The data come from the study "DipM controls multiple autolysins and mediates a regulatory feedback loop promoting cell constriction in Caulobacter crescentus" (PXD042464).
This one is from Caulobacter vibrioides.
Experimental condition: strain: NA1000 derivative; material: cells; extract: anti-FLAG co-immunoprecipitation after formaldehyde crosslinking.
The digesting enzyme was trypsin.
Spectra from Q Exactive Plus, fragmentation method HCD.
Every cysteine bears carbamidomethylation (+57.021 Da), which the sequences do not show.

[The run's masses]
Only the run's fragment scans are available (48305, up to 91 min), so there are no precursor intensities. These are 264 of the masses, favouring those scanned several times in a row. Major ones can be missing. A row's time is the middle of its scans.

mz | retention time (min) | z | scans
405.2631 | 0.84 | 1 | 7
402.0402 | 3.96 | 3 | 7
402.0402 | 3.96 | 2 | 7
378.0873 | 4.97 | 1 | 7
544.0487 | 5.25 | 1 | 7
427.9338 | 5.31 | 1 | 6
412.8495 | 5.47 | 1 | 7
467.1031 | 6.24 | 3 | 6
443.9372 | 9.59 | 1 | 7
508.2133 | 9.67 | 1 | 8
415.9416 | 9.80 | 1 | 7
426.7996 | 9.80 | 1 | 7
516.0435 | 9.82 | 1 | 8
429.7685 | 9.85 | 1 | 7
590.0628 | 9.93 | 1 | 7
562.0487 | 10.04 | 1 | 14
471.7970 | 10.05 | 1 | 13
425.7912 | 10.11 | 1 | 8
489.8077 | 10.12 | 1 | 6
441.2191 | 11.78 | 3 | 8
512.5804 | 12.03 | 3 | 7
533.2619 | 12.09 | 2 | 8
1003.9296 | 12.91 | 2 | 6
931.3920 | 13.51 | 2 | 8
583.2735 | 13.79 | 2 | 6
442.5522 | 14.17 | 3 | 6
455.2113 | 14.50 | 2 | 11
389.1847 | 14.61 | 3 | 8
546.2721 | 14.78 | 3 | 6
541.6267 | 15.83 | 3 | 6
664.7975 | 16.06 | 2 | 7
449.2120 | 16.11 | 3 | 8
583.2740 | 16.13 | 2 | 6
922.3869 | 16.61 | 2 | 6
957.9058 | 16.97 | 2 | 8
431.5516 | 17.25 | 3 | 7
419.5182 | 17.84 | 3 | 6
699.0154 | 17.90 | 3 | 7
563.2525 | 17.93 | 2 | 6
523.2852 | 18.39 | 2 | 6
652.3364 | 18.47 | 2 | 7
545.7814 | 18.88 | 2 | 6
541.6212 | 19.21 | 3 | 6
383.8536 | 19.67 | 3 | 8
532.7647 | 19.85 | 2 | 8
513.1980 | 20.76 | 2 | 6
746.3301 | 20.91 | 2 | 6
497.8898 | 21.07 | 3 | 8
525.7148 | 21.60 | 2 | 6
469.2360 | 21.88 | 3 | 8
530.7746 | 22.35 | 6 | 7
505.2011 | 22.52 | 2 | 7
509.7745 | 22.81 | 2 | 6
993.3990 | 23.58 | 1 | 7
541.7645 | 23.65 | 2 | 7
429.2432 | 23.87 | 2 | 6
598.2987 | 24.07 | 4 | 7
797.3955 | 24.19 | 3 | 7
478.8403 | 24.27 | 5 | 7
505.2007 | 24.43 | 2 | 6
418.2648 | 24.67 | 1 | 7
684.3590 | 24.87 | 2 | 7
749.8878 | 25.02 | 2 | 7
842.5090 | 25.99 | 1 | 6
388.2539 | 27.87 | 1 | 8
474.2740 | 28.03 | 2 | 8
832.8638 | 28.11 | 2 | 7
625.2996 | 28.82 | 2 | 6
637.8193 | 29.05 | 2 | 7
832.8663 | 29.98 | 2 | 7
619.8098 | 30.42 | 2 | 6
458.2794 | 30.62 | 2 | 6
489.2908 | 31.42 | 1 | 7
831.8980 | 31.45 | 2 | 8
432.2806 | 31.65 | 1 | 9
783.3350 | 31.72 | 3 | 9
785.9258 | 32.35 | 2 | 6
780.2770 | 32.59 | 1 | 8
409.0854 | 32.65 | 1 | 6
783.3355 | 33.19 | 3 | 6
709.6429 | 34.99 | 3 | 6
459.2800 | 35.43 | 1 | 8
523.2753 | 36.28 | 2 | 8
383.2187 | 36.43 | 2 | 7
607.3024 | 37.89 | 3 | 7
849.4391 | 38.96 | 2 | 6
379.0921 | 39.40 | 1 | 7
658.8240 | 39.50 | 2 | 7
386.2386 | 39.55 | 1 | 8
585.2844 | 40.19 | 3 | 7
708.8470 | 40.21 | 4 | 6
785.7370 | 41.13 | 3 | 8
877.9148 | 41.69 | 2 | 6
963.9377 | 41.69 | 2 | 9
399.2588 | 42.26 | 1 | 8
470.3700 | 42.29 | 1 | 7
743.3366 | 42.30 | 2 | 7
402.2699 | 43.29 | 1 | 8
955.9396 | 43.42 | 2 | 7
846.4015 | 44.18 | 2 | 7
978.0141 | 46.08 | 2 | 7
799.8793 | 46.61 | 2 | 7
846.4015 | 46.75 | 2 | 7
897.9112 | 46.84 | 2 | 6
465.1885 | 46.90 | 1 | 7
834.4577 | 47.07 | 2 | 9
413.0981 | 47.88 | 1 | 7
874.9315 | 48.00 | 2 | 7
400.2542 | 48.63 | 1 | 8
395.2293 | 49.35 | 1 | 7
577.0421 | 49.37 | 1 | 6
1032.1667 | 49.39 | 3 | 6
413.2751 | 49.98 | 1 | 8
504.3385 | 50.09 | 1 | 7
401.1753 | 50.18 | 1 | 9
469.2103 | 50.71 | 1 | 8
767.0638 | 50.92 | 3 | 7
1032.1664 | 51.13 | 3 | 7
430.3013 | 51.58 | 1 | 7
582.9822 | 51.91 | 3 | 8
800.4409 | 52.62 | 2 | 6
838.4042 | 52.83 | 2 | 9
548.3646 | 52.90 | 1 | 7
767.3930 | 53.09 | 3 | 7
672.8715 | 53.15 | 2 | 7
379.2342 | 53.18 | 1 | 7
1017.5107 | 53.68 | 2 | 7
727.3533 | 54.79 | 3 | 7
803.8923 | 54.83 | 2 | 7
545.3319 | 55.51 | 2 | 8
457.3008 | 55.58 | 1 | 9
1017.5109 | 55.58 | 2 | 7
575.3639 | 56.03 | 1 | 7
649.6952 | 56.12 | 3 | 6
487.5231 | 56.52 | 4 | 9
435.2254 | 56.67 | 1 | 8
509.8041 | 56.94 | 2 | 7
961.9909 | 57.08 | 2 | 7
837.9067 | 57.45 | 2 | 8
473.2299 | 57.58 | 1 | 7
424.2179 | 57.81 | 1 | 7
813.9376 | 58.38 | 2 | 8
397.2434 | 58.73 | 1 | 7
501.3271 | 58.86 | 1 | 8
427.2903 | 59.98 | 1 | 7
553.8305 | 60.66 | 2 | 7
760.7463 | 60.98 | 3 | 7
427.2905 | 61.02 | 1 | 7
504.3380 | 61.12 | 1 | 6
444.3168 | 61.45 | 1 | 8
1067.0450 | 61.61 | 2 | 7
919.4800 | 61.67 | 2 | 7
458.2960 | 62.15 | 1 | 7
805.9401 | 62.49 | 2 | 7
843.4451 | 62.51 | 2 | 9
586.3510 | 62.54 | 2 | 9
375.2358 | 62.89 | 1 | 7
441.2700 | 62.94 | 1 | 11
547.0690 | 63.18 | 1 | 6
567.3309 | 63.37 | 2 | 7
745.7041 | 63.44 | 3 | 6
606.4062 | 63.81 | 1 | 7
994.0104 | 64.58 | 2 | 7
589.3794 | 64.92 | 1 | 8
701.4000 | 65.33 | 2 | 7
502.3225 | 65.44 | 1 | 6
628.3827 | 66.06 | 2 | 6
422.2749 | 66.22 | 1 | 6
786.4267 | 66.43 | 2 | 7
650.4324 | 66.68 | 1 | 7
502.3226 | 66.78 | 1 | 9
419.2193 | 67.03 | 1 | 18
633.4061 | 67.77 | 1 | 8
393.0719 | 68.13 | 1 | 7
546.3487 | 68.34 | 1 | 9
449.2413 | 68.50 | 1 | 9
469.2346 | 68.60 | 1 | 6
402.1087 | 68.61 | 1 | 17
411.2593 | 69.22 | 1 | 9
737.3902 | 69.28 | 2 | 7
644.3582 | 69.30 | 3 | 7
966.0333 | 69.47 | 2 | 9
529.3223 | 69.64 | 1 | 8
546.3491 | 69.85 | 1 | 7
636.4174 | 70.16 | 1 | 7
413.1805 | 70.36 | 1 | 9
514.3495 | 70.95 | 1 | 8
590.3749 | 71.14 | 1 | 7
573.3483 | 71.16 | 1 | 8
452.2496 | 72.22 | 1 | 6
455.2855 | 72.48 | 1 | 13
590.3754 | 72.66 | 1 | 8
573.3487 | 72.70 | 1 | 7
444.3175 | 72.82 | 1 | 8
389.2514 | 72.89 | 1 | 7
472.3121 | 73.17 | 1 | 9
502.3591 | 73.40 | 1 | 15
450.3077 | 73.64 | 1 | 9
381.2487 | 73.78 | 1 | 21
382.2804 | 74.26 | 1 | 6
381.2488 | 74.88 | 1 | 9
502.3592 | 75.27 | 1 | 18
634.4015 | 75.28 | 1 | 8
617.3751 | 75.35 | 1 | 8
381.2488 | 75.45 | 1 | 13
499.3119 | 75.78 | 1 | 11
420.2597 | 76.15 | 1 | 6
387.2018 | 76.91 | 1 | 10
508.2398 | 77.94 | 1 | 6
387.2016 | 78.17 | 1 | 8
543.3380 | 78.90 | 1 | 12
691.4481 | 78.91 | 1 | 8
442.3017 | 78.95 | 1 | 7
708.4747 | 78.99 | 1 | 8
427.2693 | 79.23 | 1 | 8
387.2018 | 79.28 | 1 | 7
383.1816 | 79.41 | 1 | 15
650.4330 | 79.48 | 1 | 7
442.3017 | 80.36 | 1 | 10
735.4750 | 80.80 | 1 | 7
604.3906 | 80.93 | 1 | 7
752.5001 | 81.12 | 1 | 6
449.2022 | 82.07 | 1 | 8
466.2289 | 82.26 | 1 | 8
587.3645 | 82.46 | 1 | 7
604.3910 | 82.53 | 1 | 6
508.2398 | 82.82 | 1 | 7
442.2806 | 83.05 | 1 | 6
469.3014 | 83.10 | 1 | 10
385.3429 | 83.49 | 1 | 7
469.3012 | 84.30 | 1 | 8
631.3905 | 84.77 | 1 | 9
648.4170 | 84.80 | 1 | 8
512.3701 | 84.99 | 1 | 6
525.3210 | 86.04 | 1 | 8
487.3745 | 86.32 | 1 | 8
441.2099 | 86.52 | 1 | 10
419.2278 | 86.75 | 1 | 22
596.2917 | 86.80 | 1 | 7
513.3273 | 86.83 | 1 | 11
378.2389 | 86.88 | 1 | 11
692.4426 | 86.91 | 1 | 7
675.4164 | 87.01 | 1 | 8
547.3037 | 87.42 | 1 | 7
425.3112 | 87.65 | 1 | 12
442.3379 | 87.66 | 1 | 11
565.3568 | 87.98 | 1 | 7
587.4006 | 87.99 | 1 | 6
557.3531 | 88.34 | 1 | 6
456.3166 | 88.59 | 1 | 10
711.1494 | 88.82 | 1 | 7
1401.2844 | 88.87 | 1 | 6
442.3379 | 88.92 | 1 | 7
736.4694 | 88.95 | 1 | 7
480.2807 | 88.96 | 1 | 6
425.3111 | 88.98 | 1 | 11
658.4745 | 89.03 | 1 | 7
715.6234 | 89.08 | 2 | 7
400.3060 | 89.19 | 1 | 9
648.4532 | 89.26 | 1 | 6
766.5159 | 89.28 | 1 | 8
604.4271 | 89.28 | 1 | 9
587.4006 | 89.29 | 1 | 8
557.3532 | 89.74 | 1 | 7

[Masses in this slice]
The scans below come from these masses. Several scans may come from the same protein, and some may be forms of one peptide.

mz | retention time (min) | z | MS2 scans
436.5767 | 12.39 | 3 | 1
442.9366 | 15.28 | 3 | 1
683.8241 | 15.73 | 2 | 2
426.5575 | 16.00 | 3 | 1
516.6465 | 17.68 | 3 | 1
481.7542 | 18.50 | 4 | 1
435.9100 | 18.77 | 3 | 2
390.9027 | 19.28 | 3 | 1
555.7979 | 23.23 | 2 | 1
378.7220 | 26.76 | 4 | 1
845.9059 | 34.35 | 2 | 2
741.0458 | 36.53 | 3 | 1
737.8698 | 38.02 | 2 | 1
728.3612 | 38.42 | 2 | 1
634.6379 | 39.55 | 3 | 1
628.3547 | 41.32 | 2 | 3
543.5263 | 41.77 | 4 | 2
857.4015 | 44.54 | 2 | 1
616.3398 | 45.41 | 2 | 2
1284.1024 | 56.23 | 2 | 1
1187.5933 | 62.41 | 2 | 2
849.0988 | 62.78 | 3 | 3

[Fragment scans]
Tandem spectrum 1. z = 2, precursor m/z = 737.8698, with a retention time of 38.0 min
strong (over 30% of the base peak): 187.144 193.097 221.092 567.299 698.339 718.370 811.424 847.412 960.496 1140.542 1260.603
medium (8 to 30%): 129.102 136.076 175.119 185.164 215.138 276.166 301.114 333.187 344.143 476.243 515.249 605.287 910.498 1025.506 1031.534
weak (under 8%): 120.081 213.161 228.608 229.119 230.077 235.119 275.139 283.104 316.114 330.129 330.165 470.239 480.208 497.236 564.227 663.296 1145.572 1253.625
Peptide call: TLDNALEIEAETR - 0.99
From: Methionine aminopeptidase (map, A0A0H3C9X3)
Identified fragments:
y1: 175.119
a2: 187.144
b2: 215.138
LD internal: 229.119
DN internal: 230.077
y2: 276.166
DNA internal: 301.114
EAE internal: 330.129
b3: 330.165
y4: 476.243
b5-H2O: 497.236
b5: 515.249
y5: 605.287
y6: 718.370
y7: 847.412
y8: 960.496
y9: 1031.534
y10: 1145.572
y11: 1260.603

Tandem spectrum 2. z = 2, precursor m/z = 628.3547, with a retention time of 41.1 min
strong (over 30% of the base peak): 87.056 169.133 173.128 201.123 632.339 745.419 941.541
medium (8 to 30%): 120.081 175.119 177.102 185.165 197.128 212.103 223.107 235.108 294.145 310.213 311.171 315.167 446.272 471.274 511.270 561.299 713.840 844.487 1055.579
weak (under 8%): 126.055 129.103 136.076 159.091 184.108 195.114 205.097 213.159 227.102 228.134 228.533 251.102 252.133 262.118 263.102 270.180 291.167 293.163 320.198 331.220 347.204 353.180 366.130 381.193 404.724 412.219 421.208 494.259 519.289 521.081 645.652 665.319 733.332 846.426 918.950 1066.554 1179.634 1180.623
Peptide call: SLNPVIADVTAR - 0.99
From: Phosphogluconate dehydratase (edd, A0A0H3CB86)
Identified fragments:
immonium N: 87.056
PV-CO internal: 169.133
a2: 173.128
y1: 175.119
NP-CO internal: 184.108
VI-CO internal: 185.165
PV internal: 197.128
b2: 201.123
NP internal: 212.103
VI internal: 213.159
LN internal: 228.134
PVI internal: 310.213
NPV internal: 311.171
b3: 315.167
y3: 347.204
b4: 412.219
y4: 446.272
y9^2: 471.274
b5-NH3: 494.259
y10-H2O^2: 519.289
y5: 561.299
y6: 632.339
y7: 745.419
y8: 844.487
y9: 941.541
y10: 1055.579

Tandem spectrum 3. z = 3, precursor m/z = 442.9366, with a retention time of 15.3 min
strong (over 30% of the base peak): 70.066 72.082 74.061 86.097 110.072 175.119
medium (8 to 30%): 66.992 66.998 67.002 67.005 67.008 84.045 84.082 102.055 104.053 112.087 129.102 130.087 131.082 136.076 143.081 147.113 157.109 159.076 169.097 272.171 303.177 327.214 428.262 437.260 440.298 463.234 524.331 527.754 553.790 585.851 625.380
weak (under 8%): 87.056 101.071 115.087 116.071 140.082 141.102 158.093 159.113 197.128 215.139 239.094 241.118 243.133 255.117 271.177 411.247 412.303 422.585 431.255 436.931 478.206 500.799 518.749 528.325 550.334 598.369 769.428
Peptide call: RAVITGSTLRPR - 0.99
From: NAD(P)H quinone oxidoreductase, PIG3 family (CCNA_03402, A0A0H3CBI0)
Identified fragments:
immonium P: 70.066
immonium V: 72.082
immonium T: 74.061
immonium L/I: 86.097
immonium R-NH3: 112.087
TG-CO internal: 131.082
y1-H2O: 157.109
y1-NH3: 158.093
TG internal: 159.076
y1: 175.119
IT-H2O internal: 197.128
IT internal: 215.139
b5^2: 271.177
y2: 272.171
b3: 327.214
y3-NH3: 411.247
a4: 412.303
parent-H2O^3: 436.931
parent-NH3^3: 437.260
b4: 440.298
y9^2: 500.799
y4-NH3: 524.331
b10^2: 528.325
y10^2: 550.334
y11^2: 585.851
b6: 598.369
y5-NH3: 625.380
b8-NH3: 769.428

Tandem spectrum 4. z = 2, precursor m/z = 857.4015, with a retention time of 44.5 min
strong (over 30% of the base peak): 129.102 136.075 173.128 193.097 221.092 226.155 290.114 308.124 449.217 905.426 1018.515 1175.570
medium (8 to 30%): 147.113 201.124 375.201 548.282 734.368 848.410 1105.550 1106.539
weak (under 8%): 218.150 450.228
Peptide call: HFGDLPAAGDIGMEAGR - 0.60 / something else - 0.40
From: Zn-dependent protease family protein (CCNA_00311, A0A0H3C495), if the peptide is right
Identified fragments:
y8: 848.410
y9: 905.426

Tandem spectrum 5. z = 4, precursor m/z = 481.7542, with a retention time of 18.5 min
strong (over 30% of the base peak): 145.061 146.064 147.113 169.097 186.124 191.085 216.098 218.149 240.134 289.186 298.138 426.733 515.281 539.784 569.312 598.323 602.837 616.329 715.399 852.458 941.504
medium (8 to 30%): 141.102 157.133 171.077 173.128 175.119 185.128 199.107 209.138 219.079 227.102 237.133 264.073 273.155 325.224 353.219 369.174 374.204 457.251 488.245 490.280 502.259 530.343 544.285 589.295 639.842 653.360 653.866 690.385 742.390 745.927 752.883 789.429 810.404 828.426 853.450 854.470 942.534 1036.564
Peptide call: MSGASGKTPAAIHVTPEAAK - 0.99
From: Phosphogluconate dehydratase (edd, A0A0H3CB86)
Identified fragments:
PA-CO internal: 141.102
SG internal: 145.061
y1: 147.113
AI-CO internal: 157.133
PA internal: 169.097
AI internal: 185.128
GK internal: 186.124
a2: 191.085
TP internal: 199.107
HV-CO internal: 209.138
SGA internal: 216.098
y2: 218.149
b2: 219.079
PE internal: 227.102
HV internal: 237.133
PAA internal: 240.134
SGK internal: 273.155
y3: 289.186
PEA internal: 298.138
PAAI internal: 353.219
PEAA internal: 369.174
SGKT internal: 374.204
y8^2: 426.733
PAAIH internal: 490.280
y5: 515.281
y18^3: 569.312
y19^3: 598.323
y12^2: 602.837
y6: 616.329
y13^2: 653.360
y13^2 iso1: 653.866
y7: 715.399
y16^2: 789.429
y8: 852.458

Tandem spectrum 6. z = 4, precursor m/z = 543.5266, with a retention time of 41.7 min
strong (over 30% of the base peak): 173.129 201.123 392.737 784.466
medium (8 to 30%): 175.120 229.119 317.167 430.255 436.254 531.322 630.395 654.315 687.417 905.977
Peptide call: LSCANWAHAFAASPGVDKLR - 0.90
From: Phosphogluconate dehydratase (edd, A0A0H3CB86)
Identified fragments:
a2: 173.129
y1: 175.120
b2: 201.123
y7^2: 392.737
y8^2: 436.254
y4: 531.322
y5: 630.395
y6: 687.417
y7: 784.466
y17^2: 905.977

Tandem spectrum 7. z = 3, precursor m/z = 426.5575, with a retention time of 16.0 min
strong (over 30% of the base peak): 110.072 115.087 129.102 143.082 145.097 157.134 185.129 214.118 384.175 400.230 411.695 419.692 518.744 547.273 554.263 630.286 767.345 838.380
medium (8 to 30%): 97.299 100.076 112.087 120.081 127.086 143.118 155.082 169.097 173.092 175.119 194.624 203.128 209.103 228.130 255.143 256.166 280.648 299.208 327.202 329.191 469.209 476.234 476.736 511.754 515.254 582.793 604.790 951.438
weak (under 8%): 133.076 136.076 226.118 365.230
Peptide call: IAAALAHDDAGPR - 0.99
From: FtsZ-localized protein C (fzlC, A0A0H3C3S1)
Identified fragments:
immonium H: 110.072
immonium R-NH3: 112.087
AA-CO internal: 115.087
GP-CO internal: 127.086
AA internal: 143.082
GP internal: 155.082
a2: 157.134
y1: 175.119
b2: 185.129
AH internal: 209.103
AAA internal: 214.118
AGP internal: 226.118
y2-NH3: 255.143
b3: 256.166
a4: 299.208
b4: 327.202
y3: 329.191
y7^2: 384.175
y4: 400.230
y8^2: 419.692
y9^2: 476.234
y9^2 iso1: 476.736
y10^2: 511.754
y5: 515.254
y11^2: 547.273
y12^2: 582.793
y6: 630.286
y7: 767.345
y8: 838.380

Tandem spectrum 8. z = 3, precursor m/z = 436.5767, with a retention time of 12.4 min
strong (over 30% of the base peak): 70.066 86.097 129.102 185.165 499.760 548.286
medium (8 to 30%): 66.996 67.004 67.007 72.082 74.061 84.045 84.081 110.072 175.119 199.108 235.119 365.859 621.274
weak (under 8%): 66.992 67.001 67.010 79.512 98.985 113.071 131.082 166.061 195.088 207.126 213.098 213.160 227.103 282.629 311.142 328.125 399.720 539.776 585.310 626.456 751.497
Peptide call: LVPEAGRPNAQR - 0.90
From: Probable nicotinate-nucleotide adenylyltransferase (nadD, A0A0H3CBV3)
Identified fragments:
immonium P: 70.066
immonium V: 72.082
immonium E-H2O: 84.045
immonium L/I: 86.097
y1: 175.119
a2: 185.165
PE-CO internal: 199.108
b2: 213.160
PE internal: 227.103
y10^3: 365.859
y7^2: 399.720
y9^2: 499.760
y10-NH3^2: 539.776
y10^2: 548.286
y5: 585.310

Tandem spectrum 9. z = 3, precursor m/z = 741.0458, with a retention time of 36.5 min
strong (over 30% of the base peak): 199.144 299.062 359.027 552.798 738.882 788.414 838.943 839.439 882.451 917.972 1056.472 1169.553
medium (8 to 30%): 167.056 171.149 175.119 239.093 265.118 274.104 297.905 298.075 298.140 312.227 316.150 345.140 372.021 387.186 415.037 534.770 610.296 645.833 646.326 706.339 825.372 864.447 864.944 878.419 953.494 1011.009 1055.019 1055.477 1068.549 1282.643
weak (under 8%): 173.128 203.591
Peptide call: LSDAASTVSVADGSAGRPLSGFR - 0.90
From: FtsZ-localized protein C (fzlC, A0A0H3C3S1)
Identified fragments:
a2: 173.128
y1: 175.119
SDA internal: 274.104
b3-H2O: 298.140
b3: 316.150
SDAA internal: 345.140
b4: 387.186
y11^2: 552.798
y13^2: 645.833
y15^2: 738.882
y16^2: 788.414
y17^2: 838.943
y17^2 iso1: 839.439
y18^2: 882.451
y19^2: 917.972
y20^2: 953.494
y21^2: 1011.009

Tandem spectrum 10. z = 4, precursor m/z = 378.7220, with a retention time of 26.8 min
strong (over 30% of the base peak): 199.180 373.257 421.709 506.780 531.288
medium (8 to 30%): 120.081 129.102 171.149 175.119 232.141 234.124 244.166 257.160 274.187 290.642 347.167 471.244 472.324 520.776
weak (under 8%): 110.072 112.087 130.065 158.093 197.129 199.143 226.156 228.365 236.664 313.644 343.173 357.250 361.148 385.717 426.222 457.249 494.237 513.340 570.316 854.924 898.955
Peptide call: RGELDRDVVVVVR - 0.99
From: Phosphogluconate dehydratase (edd, A0A0H3CB86)
Identified fragments:
immonium R-NH3: 112.087
y1-NH3: 158.093
VV-CO internal: 171.149
y1: 175.119
VV internal: 199.143
y4^2: 236.664
y2-NH3: 257.160
y2: 274.187
b3: 343.173
y3: 373.257
b7^2: 421.709
b8^2: 471.244
y4: 472.324
b9^2: 520.776
b10^2: 570.316

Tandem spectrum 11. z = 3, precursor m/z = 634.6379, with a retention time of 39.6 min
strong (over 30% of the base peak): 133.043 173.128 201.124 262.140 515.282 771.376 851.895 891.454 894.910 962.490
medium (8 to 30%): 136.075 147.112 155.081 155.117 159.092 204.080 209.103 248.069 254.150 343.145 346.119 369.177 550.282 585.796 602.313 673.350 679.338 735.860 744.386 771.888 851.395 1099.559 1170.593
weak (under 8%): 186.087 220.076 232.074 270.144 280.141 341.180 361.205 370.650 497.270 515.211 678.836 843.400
Relative to scan 6, the neutral mass is about 269.19 Da lighter. The peaks in common include scan 6's b2. Shifted by that mass, divided by the ion's charge: that scan's y4 to 262.140 (y2 here), y5 to 361.205 (y3 here), y7 to 515.282 (y5 here), y17^2 to 771.376 (y15^2 here).
Peptide call: LSCANWAHAFAASPGVDK - 0.99
From: Phosphogluconate dehydratase (edd, A0A0H3CB86)
Identified fragments:
immonium C(cam): 133.043
y1: 147.112
PG internal: 155.081
immonium W: 159.092
a2: 173.128
AN internal: 186.087
b2: 201.124
CA-CO internal: 204.080
AH internal: 209.103
SC-CO internal: 220.076
CA internal: 232.074
SC internal: 248.069
PGV internal: 254.150
y2: 262.140
AHA internal: 280.141
SPGV internal: 341.180
b3-H2O: 343.145
CAN internal: 346.119
y3: 361.205
PGVD internal: 369.177
y5-H2O: 497.270
y5: 515.282
y11^2: 550.282
y12^2: 585.796
y6: 602.313
y7: 673.350
y13^2: 678.836
y13^2 iso1: 679.338
y14^2: 735.860
y8: 744.386
y15^2: 771.376
y16^2: 851.395
y16^2 iso1: 851.895
y9: 891.454
y17^2: 894.910
y10: 962.490
y11: 1099.559
y12: 1170.593

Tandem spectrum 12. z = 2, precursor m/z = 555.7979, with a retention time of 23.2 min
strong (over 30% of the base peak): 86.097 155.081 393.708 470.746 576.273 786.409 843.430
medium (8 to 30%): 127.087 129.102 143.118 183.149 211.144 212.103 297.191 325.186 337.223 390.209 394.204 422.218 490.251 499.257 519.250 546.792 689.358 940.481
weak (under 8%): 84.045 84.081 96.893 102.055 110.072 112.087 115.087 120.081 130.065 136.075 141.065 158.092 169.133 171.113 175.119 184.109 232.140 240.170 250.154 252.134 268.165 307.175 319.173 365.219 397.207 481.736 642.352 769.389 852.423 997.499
Peptide call: LGPGPIGEASGR - 0.99
From: Pantothenate synthetase (panC, Q9A6C8)
Identified fragments:
immonium E-H2O: 84.045
immonium L/I: 86.097
immonium E: 102.055
immonium R-NH3: 112.087
GP-CO internal: 127.087
a2: 143.118
GP internal: 155.081
y1-NH3: 158.092
b2: 171.113
y1: 175.119
PI-CO internal: 183.149
PI internal: 211.144
GPG internal: 212.103
y2: 232.140
a3: 240.170
b3-H2O: 250.154
PGP internal: 252.134
b3: 268.165
a4: 297.191
b4-H2O: 307.175
y3: 319.173
b4: 325.186
PGPI internal: 365.219
y4: 390.209
y8^2: 393.708
PIGE internal: 397.207
y9^2: 422.218
y10^2: 470.746
y11-H2O^2: 490.251
y11^2: 499.257
y5: 519.250
parent-H2O^2: 546.792
y6: 576.273
y7: 689.358
y8-NH3: 769.389
y8: 786.409
y9: 843.430
y10: 940.481
y11: 997.499

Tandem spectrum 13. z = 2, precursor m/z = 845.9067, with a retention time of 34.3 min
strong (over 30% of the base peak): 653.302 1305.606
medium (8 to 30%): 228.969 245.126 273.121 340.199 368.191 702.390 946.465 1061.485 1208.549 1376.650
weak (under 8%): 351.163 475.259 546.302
Peptide call: GLGSAPFDDEGVATQAR - 0.99
From: Zn-dependent protease family protein (CCNA_00311, A0A0H3C495)
Identified fragments:
PF internal: 245.126
b5-H2O: 368.191
y4: 475.259
y5: 546.302
y12^2: 653.302
y7: 702.390
y9: 946.465
y10: 1061.485
y11: 1208.549
y12: 1305.606
y13: 1376.650

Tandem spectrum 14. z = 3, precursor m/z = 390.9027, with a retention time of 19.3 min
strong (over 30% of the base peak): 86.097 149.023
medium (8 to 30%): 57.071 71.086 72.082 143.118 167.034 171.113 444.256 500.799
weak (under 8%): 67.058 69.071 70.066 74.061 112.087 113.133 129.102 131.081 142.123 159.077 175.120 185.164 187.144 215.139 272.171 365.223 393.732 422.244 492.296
Against scan 3, this peptide measures about 156.10 Da lighter. Shared peaks include that scan's y1, y2 and y9^2. Moved by the same mass: scan 3's b3 to 171.113 (b2 here).
Peptide call: AVITGSTLRPR - 0.99
From: NAD(P)H quinone oxidoreductase, PIG3 family (CCNA_03402, A0A0H3CBI0)
Identified fragments:
immonium P: 70.066
immonium V: 72.082
immonium T: 74.061
immonium L/I: 86.097
immonium R-NH3: 112.087
TG-CO internal: 131.081
a2: 143.118
TG internal: 159.077
b2: 171.113
y1: 175.120
IT-CO internal: 187.144
IT internal: 215.139
y2: 272.171
y6^2: 365.223
y7^2: 393.732
y8^2: 444.256
y9^2: 500.799

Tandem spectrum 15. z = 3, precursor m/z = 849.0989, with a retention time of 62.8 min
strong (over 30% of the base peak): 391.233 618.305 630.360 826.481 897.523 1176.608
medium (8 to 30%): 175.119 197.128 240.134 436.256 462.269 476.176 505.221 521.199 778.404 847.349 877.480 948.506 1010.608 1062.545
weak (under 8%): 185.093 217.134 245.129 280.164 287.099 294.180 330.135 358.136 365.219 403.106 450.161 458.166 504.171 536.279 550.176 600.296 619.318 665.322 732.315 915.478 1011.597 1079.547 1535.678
Peptide call: SSSDKIPSLFGDDDALAPVPAAPFK - 0.99
From: DNA topoisomerase 4 subunit B (parE, O54479)
Identified fragments:
PS internal: 185.093
PV internal: 197.128
PF-CO internal: 217.134
PAA internal: 240.134
PF internal: 245.129
y2: 294.180
y7^2: 365.219
y3: 391.233
GDDD internal: 403.106
PVPAA internal: 436.256
y4: 462.269
b5: 505.221
b6-H2O: 600.296
b6: 618.305
y6: 630.360
y8: 826.481
y9: 897.523
b9: 915.478
y10: 1010.608
b10: 1062.545
b15: 1535.678

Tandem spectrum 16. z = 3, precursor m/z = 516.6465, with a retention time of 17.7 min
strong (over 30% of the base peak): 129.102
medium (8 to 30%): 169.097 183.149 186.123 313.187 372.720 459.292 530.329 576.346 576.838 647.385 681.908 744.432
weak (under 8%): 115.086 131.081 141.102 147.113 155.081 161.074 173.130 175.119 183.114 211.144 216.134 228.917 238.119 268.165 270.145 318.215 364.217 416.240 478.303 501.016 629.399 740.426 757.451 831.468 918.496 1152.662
Peptide call: GKPLGPIQQVAPSKK - 0.99
From: DNA topoisomerase 4 subunit B (parE, O54479)
Identified fragments:
y1-H2O: 129.102
y1: 147.113
b2-NH3: 169.097
b2: 186.123
PLG internal: 268.165
PSK internal: 313.187
y4: 459.292
PLGPI internal: 478.303
y5: 530.329
y11^2: 576.838
y6: 629.399
y13^2: 681.908
y7-NH3: 740.426
y7: 757.451
y11: 1152.662

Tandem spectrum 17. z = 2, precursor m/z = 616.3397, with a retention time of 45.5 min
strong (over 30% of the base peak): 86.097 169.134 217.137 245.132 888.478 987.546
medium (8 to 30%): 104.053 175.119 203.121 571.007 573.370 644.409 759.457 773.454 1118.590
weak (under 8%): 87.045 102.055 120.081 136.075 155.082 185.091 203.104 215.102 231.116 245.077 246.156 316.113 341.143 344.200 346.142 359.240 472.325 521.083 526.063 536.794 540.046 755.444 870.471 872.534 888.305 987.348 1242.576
Peptide call: IMVDEATLLAR - 0.99
From: Phosphogluconate dehydratase (edd, A0A0H3CB86)
Identified fragments:
immonium L/I: 86.097
immonium E: 102.055
immonium M: 104.053
y1: 175.119
MV-CO internal: 203.121
VD internal: 215.102
a2: 217.137
MV internal: 231.116
DE internal: 245.077
b2: 245.132
y2: 246.156
DEA internal: 316.113
b3: 344.200
MVD internal: 346.142
y3: 359.240
y4: 472.325
y5: 573.370
y6: 644.409
y7-H2O: 755.444
y7: 773.454
y8-H2O: 870.471
y8: 888.478
y9: 987.546
y10: 1118.590

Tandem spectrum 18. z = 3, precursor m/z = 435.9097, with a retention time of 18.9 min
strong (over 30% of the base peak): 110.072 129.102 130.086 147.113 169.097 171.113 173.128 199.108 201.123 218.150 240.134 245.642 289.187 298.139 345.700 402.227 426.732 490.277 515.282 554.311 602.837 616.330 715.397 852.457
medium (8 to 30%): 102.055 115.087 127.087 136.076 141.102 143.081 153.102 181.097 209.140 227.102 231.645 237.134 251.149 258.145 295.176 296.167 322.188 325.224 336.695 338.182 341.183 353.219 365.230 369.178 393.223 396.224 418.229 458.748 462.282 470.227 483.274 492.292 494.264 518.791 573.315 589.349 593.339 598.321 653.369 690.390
Against scan 5, this peptide measures about 618.28 Da lighter. The peaks in common include that scan's y2, y3, y5, y6, y7, y8, y8^2 and y12^2.
Peptide call: TPAAIHVTPEAAK - 0.99
From: Phosphogluconate dehydratase (edd, A0A0H3CB86)
Identified fragments:
immonium E: 102.055
immonium H: 110.072
AA-CO internal: 115.087
y1-H2O: 129.102
y1-NH3: 130.086
PA-CO internal: 141.102
AA internal: 143.081
y1: 147.113
PA internal: 169.097
a2: 171.113
b2-H2O: 181.097
b2: 199.108
y2-NH3: 201.123
HV-CO internal: 209.140
y2: 218.150
PE internal: 227.102
HV internal: 237.134
PAA internal: 240.134
IH internal: 251.149
y5^2: 258.145
y3: 289.187
b6^2: 296.167
PEA internal: 298.139
AIH internal: 322.188
b7-H2O^2: 336.695
HVT internal: 338.182
b4: 341.183
b7^2: 345.700
PAAI internal: 353.219
PEAA internal: 369.178
AAIH internal: 393.223
b8^2: 396.224
y12^3: 402.227
y4: 418.229
y8^2: 426.732
y9^2: 483.274
PAAIH internal: 490.277
y5: 515.282
y10^2: 518.791
y11^2: 554.311
b6-H2O: 573.315
PAAIHV internal: 589.349
y6-H2O: 598.321
y12^2: 602.837
y6: 616.330
b7: 690.390
y7: 715.397
y8: 852.457

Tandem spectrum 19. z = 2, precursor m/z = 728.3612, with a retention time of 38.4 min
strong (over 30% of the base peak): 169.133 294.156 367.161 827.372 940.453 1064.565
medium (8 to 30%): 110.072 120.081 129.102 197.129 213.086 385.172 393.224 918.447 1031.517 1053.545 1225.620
Peptide call: ETATLICYEVTR - 0.90
From: Uracil phosphoribosyltransferase (upp, B8GYP3)
Identified fragments:
b2-H2O: 213.086
b4-H2O: 385.172
y6: 827.372
y7: 940.453
y8: 1053.545
y10: 1225.620

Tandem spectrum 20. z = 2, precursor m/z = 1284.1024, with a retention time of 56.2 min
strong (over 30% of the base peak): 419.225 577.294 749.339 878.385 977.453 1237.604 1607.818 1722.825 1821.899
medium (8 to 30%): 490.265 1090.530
Peptide call: LADCAGSAVDGAELFIVEGDSAGGSAK - 0.90
From: DNA topoisomerase 4 subunit B (parE, O54479)
Identified fragments:
y5: 419.225
y6: 490.265
y7: 577.294
y9: 749.339
y10: 878.385
y11: 977.453
y12: 1090.530
y13: 1237.604
y17: 1607.818
y18: 1722.825
y19: 1821.899

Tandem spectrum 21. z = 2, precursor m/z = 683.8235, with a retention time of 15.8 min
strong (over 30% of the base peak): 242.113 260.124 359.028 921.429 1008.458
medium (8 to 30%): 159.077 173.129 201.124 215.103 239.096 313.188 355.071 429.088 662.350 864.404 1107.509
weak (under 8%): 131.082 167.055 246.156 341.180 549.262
Peptide call: SATVSGSDISSEAR - 0.99
From: Zn-dependent protease family protein (CCNA_00311, A0A0H3C495)
Identified fragments:
a2: 131.082
b2: 159.077
TV-CO internal: 173.129
TV internal: 201.124
b3-H2O: 242.113
y2: 246.156
b3: 260.124
b4-H2O: 341.180
y5: 549.262
y6: 662.350
y8: 864.404
y9: 921.429
y10: 1008.458

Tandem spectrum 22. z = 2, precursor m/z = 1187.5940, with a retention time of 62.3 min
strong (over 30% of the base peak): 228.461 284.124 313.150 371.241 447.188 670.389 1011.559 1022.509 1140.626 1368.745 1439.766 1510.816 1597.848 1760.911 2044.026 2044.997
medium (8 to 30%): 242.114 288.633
Peptide call: TASAPGEYSAADIEVLEGLEPVR - 0.90
From: DNA topoisomerase 4 subunit B (parE, O54479)
Identified fragments:
b3-H2O: 242.114
PGE internal: 284.124
b4-H2O: 313.150
y3: 371.241
PGEY internal: 447.188
y6: 670.389
y19^2: 1022.509
y10: 1140.626
y12: 1368.745
y13: 1439.766
y14: 1510.816
y15: 1597.848
y16: 1760.911
y19: 2044.026

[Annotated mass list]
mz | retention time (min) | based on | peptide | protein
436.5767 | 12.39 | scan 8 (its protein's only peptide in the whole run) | LVPEAGRPNAQR | nadD (rests on one peptide)
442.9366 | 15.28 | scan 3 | RAVITGSTLRPR | NAD(P)H quinone oxidoreductase, PIG3 family (A0A0H3CBI0)
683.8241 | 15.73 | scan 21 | SATVSGSDISSEAR | Zn-dependent protease family protein (A0A0H3C495)
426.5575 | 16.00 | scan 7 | IAAALAHDDAGPR | fzlC
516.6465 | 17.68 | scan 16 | GKPLGPIQQVAPSKK | parE
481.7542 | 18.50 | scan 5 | MSGASGKTPAAIHVTPEAAK | edd
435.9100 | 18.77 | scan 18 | TPAAIHVTPEAAK | edd
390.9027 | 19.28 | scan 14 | AVITGSTLRPR | NAD(P)H quinone oxidoreductase, PIG3 family (A0A0H3CBI0)
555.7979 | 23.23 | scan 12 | LGPGPIGEASGR | panC
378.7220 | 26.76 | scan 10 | RGELDRDVVVVVR | edd
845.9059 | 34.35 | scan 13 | GLGSAPFDDEGVATQAR | Zn-dependent protease family protein (A0A0H3C495)
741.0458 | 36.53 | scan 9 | LSDAASTVSVADGSAGRPLSGFR | fzlC
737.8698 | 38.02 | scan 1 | TLDNALEIEAETR | map
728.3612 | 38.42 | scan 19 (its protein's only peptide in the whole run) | ETATLICYEVTR | upp (rests on one peptide)
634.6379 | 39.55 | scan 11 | LSCANWAHAFAASPGVDK | edd
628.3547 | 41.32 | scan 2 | SLNPVIADVTAR | edd
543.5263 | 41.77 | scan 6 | LSCANWAHAFAASPGVDKLR | edd
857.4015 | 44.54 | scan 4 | HFGDLPAAGDIGMEAGR (uncertain) | Zn-dependent protease family protein (A0A0H3C495), if the peptide is right
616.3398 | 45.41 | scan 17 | IMVDEATLLAR | edd
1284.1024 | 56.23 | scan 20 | LADCAGSAVDGAELFIVEGDSAGGSAK | parE
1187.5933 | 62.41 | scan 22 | TASAPGEYSAADIEVLEGLEPVR | parE
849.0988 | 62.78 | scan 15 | SSSDKIPSLFGDDDALAPVPAAPFK | parE

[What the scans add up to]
- Scans 2, 5, 6, 10, 11, 17 and 18: 7 peptides of Phosphogluconate dehydratase (edd, A0A0H3CB86). These scans cover residues 2-13, 42-61, 465-477, 514-533 and 557-567 of its 602 residues.
- Scans 3 and 14: 2 peptides of NAD(P)H quinone oxidoreductase, PIG3 family (CCNA_03402, A0A0H3CBI0). These scans cover residues 255-266 of its 324 residues.
- Scans 7 and 9: 2 peptides of FtsZ-localized protein C (fzlC, A0A0H3C3S1). These scans cover residues 310-322 and 392-414 of its 576 residues.
- Scans 13 and 21: 2 peptides of Zn-dependent protease family protein (CCNA_00311, A0A0H3C495). These scans cover residues 61-74 and 285-301 of its 443 residues. Scan 4 may belong here too.
- Scans 15, 16, 20 and 22: 4 peptides of DNA topoisomerase 4 subunit B (parE, O54479). These scans cover residues 2-26, 48-70, 198-212 and 466-492 of its 695 residues.